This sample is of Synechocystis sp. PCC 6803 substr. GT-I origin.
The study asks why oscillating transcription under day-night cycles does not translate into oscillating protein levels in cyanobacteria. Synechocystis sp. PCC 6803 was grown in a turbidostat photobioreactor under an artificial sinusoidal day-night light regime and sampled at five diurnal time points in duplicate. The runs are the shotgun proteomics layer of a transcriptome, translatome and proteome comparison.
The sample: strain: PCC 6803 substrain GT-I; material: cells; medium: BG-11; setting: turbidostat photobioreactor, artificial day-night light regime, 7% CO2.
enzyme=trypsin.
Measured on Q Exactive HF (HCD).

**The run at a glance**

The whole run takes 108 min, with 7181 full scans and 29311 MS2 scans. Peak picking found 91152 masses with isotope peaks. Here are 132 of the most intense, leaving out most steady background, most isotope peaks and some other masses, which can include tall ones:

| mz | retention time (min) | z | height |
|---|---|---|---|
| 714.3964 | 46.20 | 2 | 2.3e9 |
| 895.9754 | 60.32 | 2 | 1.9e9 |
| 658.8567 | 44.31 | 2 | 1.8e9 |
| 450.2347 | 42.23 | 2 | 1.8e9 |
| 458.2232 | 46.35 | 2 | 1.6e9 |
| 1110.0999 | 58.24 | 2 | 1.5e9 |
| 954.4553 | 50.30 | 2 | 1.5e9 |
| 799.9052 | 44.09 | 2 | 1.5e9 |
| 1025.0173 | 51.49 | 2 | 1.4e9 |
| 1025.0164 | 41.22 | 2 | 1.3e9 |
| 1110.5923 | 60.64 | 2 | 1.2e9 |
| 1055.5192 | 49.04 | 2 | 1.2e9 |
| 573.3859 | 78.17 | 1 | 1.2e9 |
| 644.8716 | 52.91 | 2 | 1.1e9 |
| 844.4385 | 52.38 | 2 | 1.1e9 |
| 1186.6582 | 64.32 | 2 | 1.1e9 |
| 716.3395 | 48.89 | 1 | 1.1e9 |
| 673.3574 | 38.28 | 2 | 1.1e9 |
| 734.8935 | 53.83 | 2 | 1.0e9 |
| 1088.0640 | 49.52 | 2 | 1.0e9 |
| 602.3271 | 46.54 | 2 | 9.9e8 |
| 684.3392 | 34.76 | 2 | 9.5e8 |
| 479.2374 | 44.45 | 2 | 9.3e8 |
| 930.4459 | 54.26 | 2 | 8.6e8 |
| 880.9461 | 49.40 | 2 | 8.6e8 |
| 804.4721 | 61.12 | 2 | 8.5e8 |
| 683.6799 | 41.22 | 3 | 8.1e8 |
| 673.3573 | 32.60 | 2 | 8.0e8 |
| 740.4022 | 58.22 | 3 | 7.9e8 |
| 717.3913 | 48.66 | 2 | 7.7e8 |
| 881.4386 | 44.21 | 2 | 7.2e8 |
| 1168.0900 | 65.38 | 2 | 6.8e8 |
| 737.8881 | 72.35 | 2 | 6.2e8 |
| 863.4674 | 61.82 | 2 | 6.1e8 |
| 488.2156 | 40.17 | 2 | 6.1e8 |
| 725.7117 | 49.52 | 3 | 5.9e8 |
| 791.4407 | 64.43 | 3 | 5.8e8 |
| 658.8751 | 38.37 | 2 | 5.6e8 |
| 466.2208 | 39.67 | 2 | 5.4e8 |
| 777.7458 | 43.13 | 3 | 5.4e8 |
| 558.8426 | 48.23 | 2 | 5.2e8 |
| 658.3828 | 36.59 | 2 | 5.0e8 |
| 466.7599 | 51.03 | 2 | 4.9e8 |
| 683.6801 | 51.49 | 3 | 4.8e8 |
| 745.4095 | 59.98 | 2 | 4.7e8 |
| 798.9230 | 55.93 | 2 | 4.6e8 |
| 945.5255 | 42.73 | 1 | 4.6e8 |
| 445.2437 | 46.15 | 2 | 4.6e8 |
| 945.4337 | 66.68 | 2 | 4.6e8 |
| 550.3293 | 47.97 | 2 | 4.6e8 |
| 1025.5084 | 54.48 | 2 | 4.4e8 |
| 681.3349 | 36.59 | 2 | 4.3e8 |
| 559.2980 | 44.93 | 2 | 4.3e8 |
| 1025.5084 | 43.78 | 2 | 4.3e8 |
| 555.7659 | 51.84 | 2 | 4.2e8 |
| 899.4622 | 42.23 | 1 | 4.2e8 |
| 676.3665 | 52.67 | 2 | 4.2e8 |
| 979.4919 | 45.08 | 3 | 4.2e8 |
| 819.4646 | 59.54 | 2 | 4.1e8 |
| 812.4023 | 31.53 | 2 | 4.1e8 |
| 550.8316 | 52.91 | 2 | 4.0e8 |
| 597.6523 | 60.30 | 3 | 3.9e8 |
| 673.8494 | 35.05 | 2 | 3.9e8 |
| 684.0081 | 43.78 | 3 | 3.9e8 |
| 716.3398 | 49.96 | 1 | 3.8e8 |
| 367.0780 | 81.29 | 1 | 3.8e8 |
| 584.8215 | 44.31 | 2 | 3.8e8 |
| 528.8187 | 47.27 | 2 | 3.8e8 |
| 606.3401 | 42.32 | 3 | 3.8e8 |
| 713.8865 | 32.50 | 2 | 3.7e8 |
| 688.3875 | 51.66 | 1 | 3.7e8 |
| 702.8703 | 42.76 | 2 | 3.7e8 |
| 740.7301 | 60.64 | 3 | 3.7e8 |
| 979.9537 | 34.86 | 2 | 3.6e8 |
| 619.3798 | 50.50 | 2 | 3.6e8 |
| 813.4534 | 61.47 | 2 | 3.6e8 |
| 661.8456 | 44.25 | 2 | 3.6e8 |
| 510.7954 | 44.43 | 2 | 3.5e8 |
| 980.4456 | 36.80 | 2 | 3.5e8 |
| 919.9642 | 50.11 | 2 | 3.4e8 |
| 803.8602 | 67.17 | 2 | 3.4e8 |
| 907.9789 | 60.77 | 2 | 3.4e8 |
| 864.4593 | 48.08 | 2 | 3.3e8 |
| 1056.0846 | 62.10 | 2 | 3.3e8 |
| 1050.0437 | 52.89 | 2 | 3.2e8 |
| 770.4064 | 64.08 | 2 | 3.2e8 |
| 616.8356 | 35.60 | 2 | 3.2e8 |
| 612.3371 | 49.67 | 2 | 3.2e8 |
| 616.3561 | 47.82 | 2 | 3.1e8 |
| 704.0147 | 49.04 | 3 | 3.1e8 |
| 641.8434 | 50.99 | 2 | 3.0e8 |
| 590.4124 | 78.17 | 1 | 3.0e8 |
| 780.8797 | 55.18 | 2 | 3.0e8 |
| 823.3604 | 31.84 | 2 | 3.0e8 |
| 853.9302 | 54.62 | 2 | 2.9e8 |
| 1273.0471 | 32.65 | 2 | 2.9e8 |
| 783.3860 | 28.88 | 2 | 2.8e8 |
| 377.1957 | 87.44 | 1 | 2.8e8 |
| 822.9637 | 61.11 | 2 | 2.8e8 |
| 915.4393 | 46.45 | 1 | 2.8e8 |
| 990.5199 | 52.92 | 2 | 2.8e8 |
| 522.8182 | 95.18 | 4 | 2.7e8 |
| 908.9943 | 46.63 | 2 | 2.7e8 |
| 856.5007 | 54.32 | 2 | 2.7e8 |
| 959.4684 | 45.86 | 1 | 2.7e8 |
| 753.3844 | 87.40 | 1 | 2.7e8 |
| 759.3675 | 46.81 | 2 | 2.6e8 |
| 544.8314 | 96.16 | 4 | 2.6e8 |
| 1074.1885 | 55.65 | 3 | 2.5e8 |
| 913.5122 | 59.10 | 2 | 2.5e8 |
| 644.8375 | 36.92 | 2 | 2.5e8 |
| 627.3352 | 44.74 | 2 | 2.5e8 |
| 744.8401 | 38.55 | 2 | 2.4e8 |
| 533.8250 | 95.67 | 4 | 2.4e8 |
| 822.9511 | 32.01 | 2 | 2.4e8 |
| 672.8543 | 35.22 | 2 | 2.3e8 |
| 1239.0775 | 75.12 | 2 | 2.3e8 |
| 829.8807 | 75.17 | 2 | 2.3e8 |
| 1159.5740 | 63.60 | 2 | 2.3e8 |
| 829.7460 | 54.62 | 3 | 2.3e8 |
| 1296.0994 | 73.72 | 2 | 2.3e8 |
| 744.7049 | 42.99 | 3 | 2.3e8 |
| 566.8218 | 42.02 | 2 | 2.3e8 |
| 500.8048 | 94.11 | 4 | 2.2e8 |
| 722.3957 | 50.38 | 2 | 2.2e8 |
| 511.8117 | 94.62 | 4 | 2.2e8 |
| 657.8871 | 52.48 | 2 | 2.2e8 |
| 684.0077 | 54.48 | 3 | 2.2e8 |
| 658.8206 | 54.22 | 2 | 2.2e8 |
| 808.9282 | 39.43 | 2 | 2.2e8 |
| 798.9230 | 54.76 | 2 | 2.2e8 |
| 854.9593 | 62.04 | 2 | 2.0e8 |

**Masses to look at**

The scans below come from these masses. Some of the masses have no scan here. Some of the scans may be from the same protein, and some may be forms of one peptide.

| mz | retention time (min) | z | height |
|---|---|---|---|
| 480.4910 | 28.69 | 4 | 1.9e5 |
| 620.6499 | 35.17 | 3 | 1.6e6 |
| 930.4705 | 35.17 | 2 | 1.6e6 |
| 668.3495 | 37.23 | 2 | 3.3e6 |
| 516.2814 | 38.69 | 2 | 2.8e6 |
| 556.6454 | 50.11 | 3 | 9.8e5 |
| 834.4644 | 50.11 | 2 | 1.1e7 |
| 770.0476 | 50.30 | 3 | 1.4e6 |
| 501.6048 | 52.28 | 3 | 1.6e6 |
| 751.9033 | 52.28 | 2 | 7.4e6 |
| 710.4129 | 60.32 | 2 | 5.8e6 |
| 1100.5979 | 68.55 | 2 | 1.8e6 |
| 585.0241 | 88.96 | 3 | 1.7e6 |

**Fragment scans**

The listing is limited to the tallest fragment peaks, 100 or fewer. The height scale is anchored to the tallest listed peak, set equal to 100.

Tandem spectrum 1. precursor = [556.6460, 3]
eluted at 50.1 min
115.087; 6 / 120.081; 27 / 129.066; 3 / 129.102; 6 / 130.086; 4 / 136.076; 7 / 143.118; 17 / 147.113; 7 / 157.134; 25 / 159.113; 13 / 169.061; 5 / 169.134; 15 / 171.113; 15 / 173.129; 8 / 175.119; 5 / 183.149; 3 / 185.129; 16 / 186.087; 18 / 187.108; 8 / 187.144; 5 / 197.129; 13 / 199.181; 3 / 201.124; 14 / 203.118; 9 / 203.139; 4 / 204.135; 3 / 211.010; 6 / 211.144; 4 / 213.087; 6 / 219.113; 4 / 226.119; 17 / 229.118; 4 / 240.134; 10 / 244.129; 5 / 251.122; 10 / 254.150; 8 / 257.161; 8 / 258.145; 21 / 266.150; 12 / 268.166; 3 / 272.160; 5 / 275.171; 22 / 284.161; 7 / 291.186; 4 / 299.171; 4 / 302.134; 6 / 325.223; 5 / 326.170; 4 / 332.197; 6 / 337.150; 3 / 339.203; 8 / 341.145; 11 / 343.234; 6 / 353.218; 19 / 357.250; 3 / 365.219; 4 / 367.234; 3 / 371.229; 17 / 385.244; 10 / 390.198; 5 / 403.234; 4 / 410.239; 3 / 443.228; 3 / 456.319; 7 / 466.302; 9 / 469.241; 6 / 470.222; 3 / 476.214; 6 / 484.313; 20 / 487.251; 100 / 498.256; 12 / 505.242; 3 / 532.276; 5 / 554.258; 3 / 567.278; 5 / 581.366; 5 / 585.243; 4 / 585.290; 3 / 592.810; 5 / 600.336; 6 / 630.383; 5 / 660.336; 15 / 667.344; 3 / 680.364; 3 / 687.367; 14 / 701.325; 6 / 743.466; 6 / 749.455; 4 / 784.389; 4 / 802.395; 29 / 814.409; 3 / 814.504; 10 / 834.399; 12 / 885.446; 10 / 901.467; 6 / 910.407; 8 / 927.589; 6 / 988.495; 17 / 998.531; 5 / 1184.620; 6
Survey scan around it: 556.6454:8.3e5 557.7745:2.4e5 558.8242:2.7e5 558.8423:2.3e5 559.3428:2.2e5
Potential peptides:
  VASIIPVSVDSIPDQK (prob. 99%)
Source protein: Thylakoid membrane protein slr1796 (slr1796, P72804)
What each peak is:
129.102 → y1-H2O
130.086 → y1-NH3
143.118 → a2
147.113 → y1
159.113 → internal VS-CO
169.134 → internal PV-CO
171.113 → b2
173.129 → internal SI-CO
183.149 → internal IP-CO
187.108 → internal VS
197.129 → internal PV
201.124 → internal SI
211.144 → internal IP
213.087 → internal PD
240.134 → b3-H2O
244.129 → y4 2+
254.150 → internal ASI-H2O
257.161 → y2-H2O
258.145 → b3
266.150 → internal PVS-H2O
272.160 → internal ASI
275.171 → y2
284.161 → internal PVS
302.134 → internal SVD
326.170 → internal IPD
341.145 → internal PDQ
343.234 → a4
353.218 → b4-H2O
371.229 → b4
385.244 → internal ASII
390.198 → y3
456.319 → a5
466.302 → b5-H2O
469.241 → y4-H2O
470.222 → y4-NH3
484.313 → b5
487.251 → y4
498.256 → internal PVSVD
581.366 → b6
585.290 → internal PVSVDS
592.810 → y11 2+
600.336 → y5
687.367 → y6
749.455 → b8-H2O
784.389 → y7-H2O
802.395 → y7
901.467 → y8
988.495 → y9
1184.620 → y11

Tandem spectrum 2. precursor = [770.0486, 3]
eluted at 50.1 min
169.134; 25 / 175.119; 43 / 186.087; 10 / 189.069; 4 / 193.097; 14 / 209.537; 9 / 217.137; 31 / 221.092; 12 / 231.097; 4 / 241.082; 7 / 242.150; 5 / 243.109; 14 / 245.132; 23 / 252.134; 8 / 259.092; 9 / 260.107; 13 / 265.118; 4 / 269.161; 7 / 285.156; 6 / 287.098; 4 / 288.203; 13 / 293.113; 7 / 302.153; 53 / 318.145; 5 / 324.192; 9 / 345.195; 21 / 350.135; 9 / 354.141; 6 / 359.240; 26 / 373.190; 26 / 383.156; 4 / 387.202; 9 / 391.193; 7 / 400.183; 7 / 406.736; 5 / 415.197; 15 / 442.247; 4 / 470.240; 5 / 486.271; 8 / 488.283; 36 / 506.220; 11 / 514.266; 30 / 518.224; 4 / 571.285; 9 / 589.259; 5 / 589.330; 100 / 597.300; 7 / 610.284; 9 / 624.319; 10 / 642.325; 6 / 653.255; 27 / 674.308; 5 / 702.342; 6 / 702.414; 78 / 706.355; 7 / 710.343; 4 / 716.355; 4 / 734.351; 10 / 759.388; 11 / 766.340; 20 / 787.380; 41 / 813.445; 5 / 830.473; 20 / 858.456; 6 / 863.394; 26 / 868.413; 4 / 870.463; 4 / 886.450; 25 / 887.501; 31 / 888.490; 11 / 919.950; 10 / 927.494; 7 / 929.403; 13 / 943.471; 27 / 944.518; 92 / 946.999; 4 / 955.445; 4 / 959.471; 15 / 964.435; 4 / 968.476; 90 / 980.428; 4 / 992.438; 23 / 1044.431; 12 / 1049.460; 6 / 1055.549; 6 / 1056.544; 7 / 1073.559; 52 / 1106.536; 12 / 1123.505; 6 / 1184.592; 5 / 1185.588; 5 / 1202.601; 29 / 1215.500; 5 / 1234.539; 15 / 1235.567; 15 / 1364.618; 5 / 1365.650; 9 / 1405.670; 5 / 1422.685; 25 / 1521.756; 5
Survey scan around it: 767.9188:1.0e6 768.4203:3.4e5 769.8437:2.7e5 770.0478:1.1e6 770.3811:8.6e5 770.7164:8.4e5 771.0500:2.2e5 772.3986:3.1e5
Potential peptides:
  LMGAPPGYVGYEEGGQLTEAIR (prob. 99%)
Source protein: Chaperone protein ClpB 2 (clpB2, P74361)
What each peak is:
175.119 → y1
186.087 → internal GQ
189.069 → internal MG
193.097 → internal GY-CO
217.137 → a2
221.092 → internal GY
231.097 → internal TE
241.082 → internal EE-H2O
242.150 → internal QL
243.109 → internal GGQ
245.132 → b2
252.134 → internal PPG
259.092 → internal EE
260.107 → internal MGA
265.118 → internal YE-CO
288.203 → y2
293.113 → internal YE
302.153 → b3
318.145 → internal PGY
345.195 → a4
350.135 → internal GYE
359.240 → y3
373.190 → b4
406.736 → y7-H2O 2+
415.197 → internal PPGY
442.247 → a5
470.240 → b5
488.283 → y4
514.266 → internal PPGYV
571.285 → internal PPGYVG
589.330 → y5
624.319 → b7
702.414 → y6
759.388 → a8
787.380 → b8
813.445 → y7-NH3
830.473 → y7
858.456 → a9
870.463 → y8-NH3
886.450 → b9
887.501 → y8
919.950 → y17 2+
927.494 → y9-NH3
943.471 → b10
944.518 → y9
959.471 → y18-H2O 2+
968.476 → y18 2+
1055.549 → y10-H2O
1056.544 → y10-H2O M+1
1073.559 → y10
1106.536 → b11
1184.592 → y11-H2O
1185.588 → y11-H2O M+1
1202.601 → y11
1235.567 → b12
1364.618 → b13
1405.670 → y13-NH3
1422.685 → y13
1521.756 → y14

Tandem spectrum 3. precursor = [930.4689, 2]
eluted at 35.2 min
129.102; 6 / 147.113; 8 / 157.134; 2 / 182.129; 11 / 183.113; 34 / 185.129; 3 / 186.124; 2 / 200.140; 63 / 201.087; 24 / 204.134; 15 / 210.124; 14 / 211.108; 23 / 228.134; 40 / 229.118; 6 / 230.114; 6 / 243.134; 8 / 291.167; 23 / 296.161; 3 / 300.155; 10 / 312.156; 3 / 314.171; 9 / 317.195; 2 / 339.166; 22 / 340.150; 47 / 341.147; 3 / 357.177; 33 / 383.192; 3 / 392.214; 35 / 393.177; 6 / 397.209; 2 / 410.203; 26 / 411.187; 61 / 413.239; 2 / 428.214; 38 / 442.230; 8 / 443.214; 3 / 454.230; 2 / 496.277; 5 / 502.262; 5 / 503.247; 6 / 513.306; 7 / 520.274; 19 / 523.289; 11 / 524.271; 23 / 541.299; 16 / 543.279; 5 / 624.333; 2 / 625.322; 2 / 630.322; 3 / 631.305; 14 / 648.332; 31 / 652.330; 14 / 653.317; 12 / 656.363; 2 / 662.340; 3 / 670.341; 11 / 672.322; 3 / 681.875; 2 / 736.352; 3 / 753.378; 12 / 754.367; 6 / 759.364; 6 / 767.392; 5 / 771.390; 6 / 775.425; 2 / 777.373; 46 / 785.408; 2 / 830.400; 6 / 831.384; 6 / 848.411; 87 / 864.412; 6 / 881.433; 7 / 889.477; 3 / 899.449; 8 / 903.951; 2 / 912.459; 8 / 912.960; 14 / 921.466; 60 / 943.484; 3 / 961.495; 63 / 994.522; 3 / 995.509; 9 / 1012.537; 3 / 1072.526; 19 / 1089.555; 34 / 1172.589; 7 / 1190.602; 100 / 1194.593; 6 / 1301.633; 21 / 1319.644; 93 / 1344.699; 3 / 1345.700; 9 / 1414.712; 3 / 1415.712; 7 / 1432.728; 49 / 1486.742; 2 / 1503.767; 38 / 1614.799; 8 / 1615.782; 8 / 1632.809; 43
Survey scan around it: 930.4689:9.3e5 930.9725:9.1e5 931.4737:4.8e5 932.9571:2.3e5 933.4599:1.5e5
Potential peptides:
  QVEALETQLAEQQTSGK (prob. 99%)
Source protein: Chaperone protein ClpB 2 (clpB2, P74361)
What each peak is:
129.102 → y1-H2O
147.113 → y1
157.134 → internal AL-CO
185.129 → internal AL
186.124 → y2-H2O
200.140 → a2
201.087 → internal EA
204.134 → y2
210.124 → b2-H2O
211.108 → b2-NH3
228.134 → b2
229.118 → internal VE
230.114 → internal TQ
243.134 → internal LE
291.167 → y3
296.161 → internal EAL-H2O
300.155 → internal VEA
314.171 → internal EAL
339.166 → b3-H2O
340.150 → b3-NH3
357.177 → b3
392.214 → y4
410.203 → b4-H2O
411.187 → b4-NH3
413.239 → internal VEAL
428.214 → b4
442.230 → internal QLAE
443.214 → internal EALE
502.262 → y5-H2O
503.247 → y5-NH3
513.306 → a5
520.274 → y5
523.289 → b5-H2O
524.271 → b5-NH3
541.299 → b5
630.322 → y6-H2O
631.305 → y6-NH3
648.332 → y6
652.330 → b6-H2O
653.317 → b6-NH3
670.341 → b6
753.378 → b7-H2O
754.367 → b7-NH3
759.364 → y7-H2O
771.390 → b7
777.373 → y7
830.400 → y8-H2O
831.384 → y8-NH3
848.411 → y8
881.433 → b8-H2O
899.449 → b8
921.466 → precursor-H2O 2+
943.484 → y9-H2O
961.495 → y9
994.522 → b9-H2O
995.509 → b9-NH3
1012.537 → b9
1072.526 → y10-NH3
1089.555 → y10
1172.589 → y11-H2O
1190.602 → y11
1194.593 → b11-H2O
1301.633 → y12-H2O
1319.644 → y12
1414.712 → y13-H2O
1415.712 → y13-NH3
1432.728 → y13
1486.742 → y14-NH3
1503.767 → y14
1614.799 → y15-H2O
1615.782 → y15-NH3
1632.809 → y15

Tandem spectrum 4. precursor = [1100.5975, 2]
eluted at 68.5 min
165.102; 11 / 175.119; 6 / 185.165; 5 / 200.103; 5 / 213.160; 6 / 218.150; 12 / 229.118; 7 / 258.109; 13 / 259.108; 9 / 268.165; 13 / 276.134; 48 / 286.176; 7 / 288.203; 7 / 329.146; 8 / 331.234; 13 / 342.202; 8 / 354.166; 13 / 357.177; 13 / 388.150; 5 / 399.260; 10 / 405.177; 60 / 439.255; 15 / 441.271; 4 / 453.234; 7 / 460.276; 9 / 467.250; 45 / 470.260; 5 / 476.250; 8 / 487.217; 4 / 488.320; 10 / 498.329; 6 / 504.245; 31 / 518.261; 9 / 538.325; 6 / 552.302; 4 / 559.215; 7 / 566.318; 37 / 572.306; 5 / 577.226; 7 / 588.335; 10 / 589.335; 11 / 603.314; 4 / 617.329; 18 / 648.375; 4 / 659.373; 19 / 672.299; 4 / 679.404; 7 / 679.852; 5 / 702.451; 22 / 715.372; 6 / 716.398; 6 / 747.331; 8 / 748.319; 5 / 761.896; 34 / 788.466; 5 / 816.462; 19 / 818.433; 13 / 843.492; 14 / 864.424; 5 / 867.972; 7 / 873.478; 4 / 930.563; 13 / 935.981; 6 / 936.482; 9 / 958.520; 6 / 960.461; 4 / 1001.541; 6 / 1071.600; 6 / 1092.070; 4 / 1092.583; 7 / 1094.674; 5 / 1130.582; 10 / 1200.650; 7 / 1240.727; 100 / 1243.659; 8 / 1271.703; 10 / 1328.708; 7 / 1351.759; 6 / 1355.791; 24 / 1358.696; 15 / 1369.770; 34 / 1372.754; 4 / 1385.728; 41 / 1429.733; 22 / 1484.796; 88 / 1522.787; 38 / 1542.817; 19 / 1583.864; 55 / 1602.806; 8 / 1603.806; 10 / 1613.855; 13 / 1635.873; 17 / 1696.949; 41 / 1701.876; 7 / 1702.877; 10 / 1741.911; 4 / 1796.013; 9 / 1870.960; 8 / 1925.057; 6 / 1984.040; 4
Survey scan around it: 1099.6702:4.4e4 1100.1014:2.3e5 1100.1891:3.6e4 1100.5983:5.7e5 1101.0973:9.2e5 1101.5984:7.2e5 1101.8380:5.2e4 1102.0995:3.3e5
Potential peptides:
  FQEVLVDEPNVLDTISILR (prob. 99%)
Source protein: Chaperone protein ClpB 2 (clpB2, P74361)
What each peak is:
175.119 → y1
185.165 → internal VL-CO
213.160 → internal VL
229.118 → internal EV
258.109 → internal QE
259.108 → b2-NH3
276.134 → b2
288.203 → y2
342.202 → internal EVL
357.177 → internal QEV
388.150 → b3-NH3
405.177 → b3
441.271 → internal EVLV
470.260 → internal QEVL
476.250 → a4
487.217 → b4-NH3
488.320 → y4
504.245 → b4
589.335 → a5
617.329 → b5
702.451 → y6
716.398 → b6
930.563 → y8
960.461 → b8
1240.727 → y11
1351.759 → y12-H2O
1369.770 → y12
1484.796 → y13
1583.864 → y14
1696.949 → y15
1796.013 → y16
1925.057 → y17

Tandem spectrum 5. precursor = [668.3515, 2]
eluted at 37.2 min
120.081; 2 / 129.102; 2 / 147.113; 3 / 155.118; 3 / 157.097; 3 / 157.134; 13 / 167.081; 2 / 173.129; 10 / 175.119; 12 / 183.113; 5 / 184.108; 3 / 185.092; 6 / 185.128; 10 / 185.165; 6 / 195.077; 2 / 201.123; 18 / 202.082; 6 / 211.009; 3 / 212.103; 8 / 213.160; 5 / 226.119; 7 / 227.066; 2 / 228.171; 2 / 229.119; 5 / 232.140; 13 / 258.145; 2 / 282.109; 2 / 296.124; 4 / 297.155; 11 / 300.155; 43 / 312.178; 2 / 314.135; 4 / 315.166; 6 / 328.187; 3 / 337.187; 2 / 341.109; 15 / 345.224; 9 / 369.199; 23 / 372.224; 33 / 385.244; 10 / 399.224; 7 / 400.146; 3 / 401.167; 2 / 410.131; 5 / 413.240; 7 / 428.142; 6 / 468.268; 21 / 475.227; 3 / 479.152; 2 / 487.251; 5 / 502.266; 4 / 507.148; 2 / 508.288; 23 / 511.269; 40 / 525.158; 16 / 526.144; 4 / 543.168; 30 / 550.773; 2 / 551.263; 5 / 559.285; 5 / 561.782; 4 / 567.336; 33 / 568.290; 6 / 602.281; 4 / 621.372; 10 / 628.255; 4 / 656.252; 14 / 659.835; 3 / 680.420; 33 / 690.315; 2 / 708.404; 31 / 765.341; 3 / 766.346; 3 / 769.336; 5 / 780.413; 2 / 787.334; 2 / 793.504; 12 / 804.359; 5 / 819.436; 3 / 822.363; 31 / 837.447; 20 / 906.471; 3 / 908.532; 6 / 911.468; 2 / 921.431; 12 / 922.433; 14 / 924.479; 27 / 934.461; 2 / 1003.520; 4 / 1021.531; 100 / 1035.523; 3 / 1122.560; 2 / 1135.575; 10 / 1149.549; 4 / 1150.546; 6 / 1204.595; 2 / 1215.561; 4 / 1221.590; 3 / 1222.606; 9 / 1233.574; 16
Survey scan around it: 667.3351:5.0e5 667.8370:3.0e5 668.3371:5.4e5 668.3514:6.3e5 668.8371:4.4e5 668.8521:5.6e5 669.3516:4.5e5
Potential peptides:
  LSNPSESIYLGR (prob. 99%)
Source protein: Chaperone protein ClpB 2 (clpB2, P74361)
What each peak is:
173.129 → a2
175.119 → y1
183.113 → b2-H2O
201.123 → b2
232.140 → y2
296.124 → internal PSE-H2O
297.155 → b3-H2O
314.135 → internal PSE
315.166 → b3
345.224 → y3
401.167 → internal PSES
502.266 → y9-H2O 2+
508.288 → y4
511.269 → y9 2+
559.285 → y10-H2O 2+
568.290 → y10 2+
621.372 → y5
659.835 → precursor-NH3 2+
708.404 → y6
819.436 → y7-H2O
837.447 → y7
906.471 → y8-H2O
924.479 → y8
1003.520 → y9-H2O
1021.531 → y9
1135.575 → y10
1204.595 → y11-H2O
1222.606 → y11

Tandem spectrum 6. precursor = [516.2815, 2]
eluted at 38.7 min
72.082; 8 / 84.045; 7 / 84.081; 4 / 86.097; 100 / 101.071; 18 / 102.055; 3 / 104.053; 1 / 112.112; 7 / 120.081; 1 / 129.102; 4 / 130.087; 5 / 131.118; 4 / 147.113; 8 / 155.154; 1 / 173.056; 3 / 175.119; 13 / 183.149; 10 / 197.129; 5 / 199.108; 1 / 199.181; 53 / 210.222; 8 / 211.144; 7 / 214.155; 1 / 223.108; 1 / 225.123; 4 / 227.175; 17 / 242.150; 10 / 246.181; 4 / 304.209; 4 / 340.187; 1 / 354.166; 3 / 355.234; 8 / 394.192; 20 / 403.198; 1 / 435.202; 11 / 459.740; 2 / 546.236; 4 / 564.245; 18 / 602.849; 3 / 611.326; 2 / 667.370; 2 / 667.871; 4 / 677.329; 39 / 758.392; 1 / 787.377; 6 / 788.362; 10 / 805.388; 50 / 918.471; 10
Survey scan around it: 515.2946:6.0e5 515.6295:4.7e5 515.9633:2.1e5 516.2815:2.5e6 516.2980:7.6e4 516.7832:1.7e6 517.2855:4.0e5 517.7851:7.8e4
Potential peptides:
  ILQLEMER (prob. 99%)
Source protein: Chaperone protein ClpB 2 (clpB2, P74361)
What each peak is:
84.045 → immonium E-H2O
86.097 → immonium L/I
101.071 → immonium Q
102.055 → immonium E
104.053 → immonium M
175.119 → y1
199.181 → a2
214.155 → internal LQ-CO
227.175 → b2
242.150 → internal LQ
355.234 → b3
394.192 → y6-H2O 2+
403.198 → y6 2+
435.202 → y3
459.740 → y7 2+
546.236 → y4-H2O
564.245 → y4
677.329 → y5
787.377 → y6-H2O
788.362 → y6-NH3
805.388 → y6
918.471 → y7

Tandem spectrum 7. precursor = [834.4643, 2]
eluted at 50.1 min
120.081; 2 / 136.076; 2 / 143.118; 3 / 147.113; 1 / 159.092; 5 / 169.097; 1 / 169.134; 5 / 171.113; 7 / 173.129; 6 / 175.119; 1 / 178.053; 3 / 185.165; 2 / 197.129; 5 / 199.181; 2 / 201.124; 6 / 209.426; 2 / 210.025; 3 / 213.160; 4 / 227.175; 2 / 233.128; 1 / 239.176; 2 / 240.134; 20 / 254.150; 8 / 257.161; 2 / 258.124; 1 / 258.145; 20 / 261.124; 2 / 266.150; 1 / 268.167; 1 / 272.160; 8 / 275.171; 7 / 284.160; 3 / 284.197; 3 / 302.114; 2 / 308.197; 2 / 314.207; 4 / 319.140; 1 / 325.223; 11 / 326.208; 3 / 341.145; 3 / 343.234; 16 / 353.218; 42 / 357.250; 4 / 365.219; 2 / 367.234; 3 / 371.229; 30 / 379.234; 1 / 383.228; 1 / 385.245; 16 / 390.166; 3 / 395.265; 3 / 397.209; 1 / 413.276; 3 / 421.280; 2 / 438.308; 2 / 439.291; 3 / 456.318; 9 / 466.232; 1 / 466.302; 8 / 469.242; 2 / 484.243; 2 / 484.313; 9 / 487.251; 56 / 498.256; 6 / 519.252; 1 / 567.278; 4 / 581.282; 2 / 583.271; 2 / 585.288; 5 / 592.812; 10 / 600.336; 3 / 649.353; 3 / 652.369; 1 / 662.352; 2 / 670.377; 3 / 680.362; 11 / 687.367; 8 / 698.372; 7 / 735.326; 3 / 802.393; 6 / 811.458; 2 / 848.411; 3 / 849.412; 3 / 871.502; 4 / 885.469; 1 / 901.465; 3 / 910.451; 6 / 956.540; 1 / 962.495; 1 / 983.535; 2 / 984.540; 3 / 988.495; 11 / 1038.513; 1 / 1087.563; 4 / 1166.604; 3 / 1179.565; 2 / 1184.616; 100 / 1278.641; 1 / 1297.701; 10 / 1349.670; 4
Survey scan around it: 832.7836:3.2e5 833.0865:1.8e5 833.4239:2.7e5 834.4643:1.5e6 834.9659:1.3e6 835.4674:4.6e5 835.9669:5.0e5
Same neutral mass as scan 1, in a different charge state and at about the same time. Recurring here: that scan's y4, y5, y6, y7, y8, y9, y11 and y11 2+.
Potential peptides:
  VASIIPVSVDSIPDQK (prob. 99%)
Source protein: Thylakoid membrane protein slr1796 (slr1796, P72804)
What each peak is:
143.118 → a2
147.113 → y1
169.134 → internal PV-CO
171.113 → b2
173.129 → internal SI-CO
197.129 → internal PV
199.181 → internal II-CO
201.124 → internal SI
227.175 → internal II
240.134 → b3-H2O
254.150 → internal ASI-H2O
257.161 → y2-H2O
258.145 → b3
266.150 → internal PVS-H2O
272.160 → internal ASI
275.171 → y2
284.160 → internal PVS
314.207 → internal SII
341.145 → internal PDQ
343.234 → a4
353.218 → b4-H2O
371.229 → b4
383.228 → internal PVSV
385.245 → internal ASII
456.318 → a5
466.302 → b5-H2O
469.242 → y4-H2O
484.313 → b5
487.251 → y4
498.256 → internal PVSVD
585.288 → internal PVSVDS
592.812 → y11 2+
600.336 → y5
649.353 → y12 2+
687.367 → y6
802.393 → y7
901.465 → y8
988.495 → y9
1087.563 → y10
1166.604 → y11-H2O
1184.616 → y11
1297.701 → y12

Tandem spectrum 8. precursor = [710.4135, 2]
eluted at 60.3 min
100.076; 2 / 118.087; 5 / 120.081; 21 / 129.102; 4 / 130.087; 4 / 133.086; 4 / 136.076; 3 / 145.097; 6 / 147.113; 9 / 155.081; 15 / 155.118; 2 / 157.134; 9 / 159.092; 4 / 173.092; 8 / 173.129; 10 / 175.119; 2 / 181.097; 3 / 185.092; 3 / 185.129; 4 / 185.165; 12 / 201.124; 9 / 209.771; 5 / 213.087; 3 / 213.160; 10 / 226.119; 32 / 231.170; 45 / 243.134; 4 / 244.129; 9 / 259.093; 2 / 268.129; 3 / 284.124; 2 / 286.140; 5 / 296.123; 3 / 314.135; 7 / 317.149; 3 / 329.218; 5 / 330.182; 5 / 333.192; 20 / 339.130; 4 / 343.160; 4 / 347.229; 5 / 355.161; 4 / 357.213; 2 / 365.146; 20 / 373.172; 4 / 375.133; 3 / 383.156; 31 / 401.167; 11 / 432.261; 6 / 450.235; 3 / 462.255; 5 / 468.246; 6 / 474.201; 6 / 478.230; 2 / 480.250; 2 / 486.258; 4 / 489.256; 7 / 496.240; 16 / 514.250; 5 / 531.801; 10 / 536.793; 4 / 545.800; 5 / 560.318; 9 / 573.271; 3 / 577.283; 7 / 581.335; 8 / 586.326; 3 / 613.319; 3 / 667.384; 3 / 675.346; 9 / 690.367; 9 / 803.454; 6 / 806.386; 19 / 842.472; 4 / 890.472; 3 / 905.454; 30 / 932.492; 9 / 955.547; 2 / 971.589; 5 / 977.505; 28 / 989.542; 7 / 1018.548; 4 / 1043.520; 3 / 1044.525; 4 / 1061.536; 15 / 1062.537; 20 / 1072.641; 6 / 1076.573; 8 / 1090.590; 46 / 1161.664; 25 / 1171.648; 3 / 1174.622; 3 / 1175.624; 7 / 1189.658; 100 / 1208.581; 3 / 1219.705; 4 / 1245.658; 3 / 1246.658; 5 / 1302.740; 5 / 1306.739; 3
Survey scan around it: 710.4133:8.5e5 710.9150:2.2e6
Potential peptides:
  LSFTSLRGDLVIV (prob. 99%)
Source protein: Chaperone protein ClpB 2 (clpB2, P74361)
What each peak is:
100.076 → y1-H2O
118.087 → y1
120.081 → immonium F
173.129 → a2
201.124 → b2
213.160 → y2-H2O
231.170 → y2
286.140 → internal GDL
330.182 → b3-H2O
480.250 → b9-H2O 2+
489.256 → b9 2+
536.793 → b10-H2O 2+
545.800 → b10 2+
586.326 → b11-H2O 2+
971.589 → y9
977.505 → b9
1072.641 → y10
1090.590 → b10
1161.664 → a11
1171.648 → b11-H2O
1189.658 → b11
1219.705 → y11
1302.740 → b12
1306.739 → y12
Probable second peptide in the scan: ATAIEELIDDSIK, charge 2, m/z 709.37; its peaks: y1 147.113, b2 173.092, b3 244.129, y3 347.229, b4 357.213, y4 462.255, b5 486.258, y5 577.283, y6 690.367, y7 803.454, y8 932.492, y9 1061.536, y10 1174.622, y11 1245.658

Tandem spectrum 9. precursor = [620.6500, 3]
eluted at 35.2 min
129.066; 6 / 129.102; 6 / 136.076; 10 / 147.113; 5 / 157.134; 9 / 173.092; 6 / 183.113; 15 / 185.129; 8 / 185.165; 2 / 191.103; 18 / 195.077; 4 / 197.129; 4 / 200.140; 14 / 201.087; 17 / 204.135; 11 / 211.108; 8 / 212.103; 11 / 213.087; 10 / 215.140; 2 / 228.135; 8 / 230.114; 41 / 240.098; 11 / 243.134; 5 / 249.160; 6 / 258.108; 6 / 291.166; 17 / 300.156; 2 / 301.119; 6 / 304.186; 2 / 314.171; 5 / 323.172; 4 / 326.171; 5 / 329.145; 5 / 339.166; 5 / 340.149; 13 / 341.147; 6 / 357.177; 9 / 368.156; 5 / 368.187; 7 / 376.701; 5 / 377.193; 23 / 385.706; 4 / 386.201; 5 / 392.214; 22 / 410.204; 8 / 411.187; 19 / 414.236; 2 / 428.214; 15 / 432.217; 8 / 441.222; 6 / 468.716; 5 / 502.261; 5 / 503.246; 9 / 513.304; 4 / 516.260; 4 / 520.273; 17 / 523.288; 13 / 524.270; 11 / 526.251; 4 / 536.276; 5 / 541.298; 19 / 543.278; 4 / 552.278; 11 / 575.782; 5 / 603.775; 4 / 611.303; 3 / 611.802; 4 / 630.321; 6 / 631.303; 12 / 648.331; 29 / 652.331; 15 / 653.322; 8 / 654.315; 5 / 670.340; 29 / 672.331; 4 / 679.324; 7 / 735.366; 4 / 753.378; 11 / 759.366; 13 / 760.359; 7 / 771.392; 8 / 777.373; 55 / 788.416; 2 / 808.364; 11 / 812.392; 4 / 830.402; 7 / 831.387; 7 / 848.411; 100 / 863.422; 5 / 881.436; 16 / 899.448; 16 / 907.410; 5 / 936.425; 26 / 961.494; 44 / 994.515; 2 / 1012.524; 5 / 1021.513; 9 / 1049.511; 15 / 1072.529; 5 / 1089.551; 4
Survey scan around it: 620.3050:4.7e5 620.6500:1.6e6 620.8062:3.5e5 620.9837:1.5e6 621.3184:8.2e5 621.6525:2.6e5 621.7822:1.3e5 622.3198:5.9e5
Same neutral mass as scan 3, in a different charge state and at about the same time. Recurring here: scan 3's y3, y4, y5, y6, y7, y8, y9 and y10.
Potential peptides:
  QVEALETQLAEQQTSGK (prob. 99%)
Source protein: Chaperone protein ClpB 2 (clpB2, P74361)
What each peak is:
129.102 → y1-H2O
147.113 → y1
157.134 → internal AL-CO
173.092 → internal EA-CO
185.129 → internal AL
200.140 → a2
201.087 → internal EA
204.135 → y2
211.108 → b2-NH3
212.103 → internal TQ-H2O
215.140 → internal LE-CO
228.135 → b2
230.114 → internal TQ
240.098 → internal EQ-H2O
243.134 → internal LE
258.108 → internal EQ
291.166 → y3
300.156 → internal VEA
314.171 → internal EAL
329.145 → internal AEQ
339.166 → b3-H2O
340.149 → b3-NH3
357.177 → b3
392.214 → y4
410.204 → b4-H2O
411.187 → b4-NH3
414.236 → internal TQLA
428.214 → b4
502.261 → y5-H2O
503.246 → y5-NH3
513.304 → a5
520.273 → y5
523.288 → b5-H2O
524.270 → b5-NH3
536.276 → y10-H2O 2+
541.298 → b5
630.321 → y6-H2O
631.303 → y6-NH3
648.331 → y6
652.331 → b6-H2O
670.340 → b6
753.378 → b7-H2O
759.366 → y7-H2O
771.392 → b7
777.373 → y7
830.402 → y8-H2O
831.387 → y8-NH3
848.411 → y8
881.436 → b8-H2O
899.448 → b8
961.494 → y9
994.515 → b9-H2O
1012.524 → b9
1072.529 → y10-NH3
1089.551 → y10

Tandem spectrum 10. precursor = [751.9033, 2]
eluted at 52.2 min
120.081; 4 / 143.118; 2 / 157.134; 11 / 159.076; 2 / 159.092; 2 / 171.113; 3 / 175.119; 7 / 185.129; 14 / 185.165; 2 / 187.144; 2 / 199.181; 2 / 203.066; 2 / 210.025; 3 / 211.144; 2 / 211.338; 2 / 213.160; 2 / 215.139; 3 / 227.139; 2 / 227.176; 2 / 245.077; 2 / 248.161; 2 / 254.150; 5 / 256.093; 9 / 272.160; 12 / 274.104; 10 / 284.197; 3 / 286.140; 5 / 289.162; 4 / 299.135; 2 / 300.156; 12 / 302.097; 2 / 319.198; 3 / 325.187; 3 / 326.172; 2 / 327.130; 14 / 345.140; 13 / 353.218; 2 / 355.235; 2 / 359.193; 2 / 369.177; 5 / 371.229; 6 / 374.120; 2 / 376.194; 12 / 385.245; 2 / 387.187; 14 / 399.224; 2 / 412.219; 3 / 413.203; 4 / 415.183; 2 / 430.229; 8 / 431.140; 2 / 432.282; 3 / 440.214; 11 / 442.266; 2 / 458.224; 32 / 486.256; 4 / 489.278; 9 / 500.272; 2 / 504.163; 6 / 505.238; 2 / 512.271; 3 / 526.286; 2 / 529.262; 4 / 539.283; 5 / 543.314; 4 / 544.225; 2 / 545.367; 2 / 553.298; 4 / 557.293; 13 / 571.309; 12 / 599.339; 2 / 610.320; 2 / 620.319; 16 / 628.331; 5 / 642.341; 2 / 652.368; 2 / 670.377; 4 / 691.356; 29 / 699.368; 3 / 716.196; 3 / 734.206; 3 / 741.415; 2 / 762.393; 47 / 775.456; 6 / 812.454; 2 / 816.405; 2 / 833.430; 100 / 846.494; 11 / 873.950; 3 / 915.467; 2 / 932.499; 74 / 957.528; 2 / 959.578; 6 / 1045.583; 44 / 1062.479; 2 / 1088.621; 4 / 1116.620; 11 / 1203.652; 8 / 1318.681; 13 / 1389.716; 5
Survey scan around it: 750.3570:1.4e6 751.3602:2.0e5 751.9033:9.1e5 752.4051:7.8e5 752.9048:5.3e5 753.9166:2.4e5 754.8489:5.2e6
Potential peptides:
  IADSALVAAAMLSNR (prob. 99%)
Source protein: Chaperone protein ClpB 2 (clpB2, P74361)
What each peak is:
157.134 → a2
159.076 → internal SA
175.119 → y1
185.129 → b2
185.165 → internal LV-CO
203.066 → internal DS
213.160 → internal LV
256.093 → internal ADS-H2O
272.160 → a3
274.104 → internal ADS
284.197 → internal ALV
289.162 → y2
300.156 → b3
345.140 → internal ADSA
355.235 → internal ALVA
359.193 → a4
369.177 → b4-H2O
371.229 → internal SALV
376.194 → y3
387.187 → b4
430.229 → a5
440.214 → b5-H2O
458.224 → b5
489.278 → y4
543.314 → a6
553.298 → b6-H2O
571.309 → b6
620.319 → y5
652.368 → b7-H2O
670.377 → b7
691.356 → y6
741.415 → b8
762.393 → y7
812.454 → b9
816.405 → y8-NH3
833.430 → y8
915.467 → y9-NH3
932.499 → y9
1045.583 → y10
1116.620 → y11
1203.652 → y12
1318.681 → y13
1389.716 → y14
Probable second peptide in the scan: LGDEELATEILATK, charge 2, m/z 751.90; its peaks: b2 171.113, y2 248.161, b3 286.140, y3 319.198, b4 415.183, y4 432.282, b5 544.225, y5 545.367, y7 775.456, y8 846.494, y9 959.578, y10 1088.621

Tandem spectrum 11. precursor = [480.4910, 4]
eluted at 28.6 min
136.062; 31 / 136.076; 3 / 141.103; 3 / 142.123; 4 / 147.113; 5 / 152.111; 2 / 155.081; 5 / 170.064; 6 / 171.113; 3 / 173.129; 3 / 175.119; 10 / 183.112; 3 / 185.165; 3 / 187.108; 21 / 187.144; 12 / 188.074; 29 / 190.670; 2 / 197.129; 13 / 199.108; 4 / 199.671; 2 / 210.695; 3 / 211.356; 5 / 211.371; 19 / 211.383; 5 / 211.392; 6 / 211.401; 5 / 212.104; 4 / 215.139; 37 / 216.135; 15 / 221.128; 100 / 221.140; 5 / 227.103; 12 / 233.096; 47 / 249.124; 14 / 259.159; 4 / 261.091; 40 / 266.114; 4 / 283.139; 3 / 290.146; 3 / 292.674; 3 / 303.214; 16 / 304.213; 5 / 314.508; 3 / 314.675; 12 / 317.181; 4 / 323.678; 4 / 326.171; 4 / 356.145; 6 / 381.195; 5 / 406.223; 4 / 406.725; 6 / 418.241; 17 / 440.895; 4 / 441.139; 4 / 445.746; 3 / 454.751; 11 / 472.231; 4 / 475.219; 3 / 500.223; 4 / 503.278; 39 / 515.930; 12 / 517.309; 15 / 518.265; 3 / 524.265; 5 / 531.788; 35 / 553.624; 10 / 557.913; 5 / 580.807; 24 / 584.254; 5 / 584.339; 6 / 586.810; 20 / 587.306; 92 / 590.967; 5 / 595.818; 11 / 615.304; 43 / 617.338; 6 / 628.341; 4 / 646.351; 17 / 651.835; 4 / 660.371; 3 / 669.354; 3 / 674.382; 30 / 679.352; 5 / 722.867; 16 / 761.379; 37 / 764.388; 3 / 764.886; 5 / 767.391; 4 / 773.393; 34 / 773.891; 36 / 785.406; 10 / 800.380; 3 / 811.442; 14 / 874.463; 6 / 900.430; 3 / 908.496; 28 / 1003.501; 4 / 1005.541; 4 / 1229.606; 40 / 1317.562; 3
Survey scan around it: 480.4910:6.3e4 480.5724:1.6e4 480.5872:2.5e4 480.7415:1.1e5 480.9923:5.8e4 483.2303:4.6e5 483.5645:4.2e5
Potential peptides:
  MEITSKPEELDEVDRK (prob. 99%)
Source protein: Chaperone protein ClpB 2 (clpB2, P74361)
What each peak is:
147.113 → y1
152.111 → y2 2+
233.096 → a2
259.159 → y4 2+
261.091 → b2
303.214 → y2
314.675 → y5-H2O 2+
317.181 → internal TSK
323.678 → y5 2+
356.145 → internal PEE
381.195 → y6 2+
418.241 → y3
475.219 → b4
515.930 → y13 3+
517.309 → y4
553.624 → y14 3+
584.254 → internal PEELD
615.304 → y10 2+
628.341 → y5-H2O
646.351 → y5
679.352 → y11 2+
722.867 → y12 2+
761.379 → y6
764.388 → y13-H2O 2+
764.886 → y13-H2O 2+ M+1
773.393 → y13 2+
773.891 → y13 2+ M+1
874.463 → y7
1003.501 → y8
1229.606 → y10
Probable second peptide in the scan: TFQGPPHGITVER, charge 3, m/z 480.25; its peaks: y1 175.119, b2 249.124, y6 674.382, y7 811.442, y8 908.496, y9 1005.541

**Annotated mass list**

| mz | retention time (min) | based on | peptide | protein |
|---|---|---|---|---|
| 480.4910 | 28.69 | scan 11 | MEITSKPEELDEVDRK | clpB2 |
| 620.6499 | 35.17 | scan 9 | QVEALETQLAEQQTSGK | clpB2 |
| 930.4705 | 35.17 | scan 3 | QVEALETQLAEQQTSGK | clpB2 |
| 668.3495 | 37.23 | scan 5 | LSNPSESIYLGR | clpB2 |
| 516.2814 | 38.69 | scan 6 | ILQLEMER | clpB2 |
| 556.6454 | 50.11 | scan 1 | VASIIPVSVDSIPDQK | slr1796 |
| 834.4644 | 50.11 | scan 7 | VASIIPVSVDSIPDQK | slr1796 |
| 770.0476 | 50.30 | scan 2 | LMGAPPGYVGYEEGGQLTEAIR | clpB2 |
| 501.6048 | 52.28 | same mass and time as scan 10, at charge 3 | IADSALVAAAMLSNR | clpB2 |
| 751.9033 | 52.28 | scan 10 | IADSALVAAAMLSNR | clpB2 |
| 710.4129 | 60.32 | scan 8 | LSFTSLRGDLVIV | clpB2 |
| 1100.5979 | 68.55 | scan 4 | FQEVLVDEPNVLDTISILR | clpB2 |
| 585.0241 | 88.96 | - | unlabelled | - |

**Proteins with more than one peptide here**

- Scans 2, 3, 4, 5, 6, 8, 9, 10 and 11: 8 peptides of Chaperone protein ClpB 2 (clpB2, P74361). These scans cover residues 76-87, 335-353, 367-381, 405-428, 514-530, 652-673 and 860-872 of its 872 residues.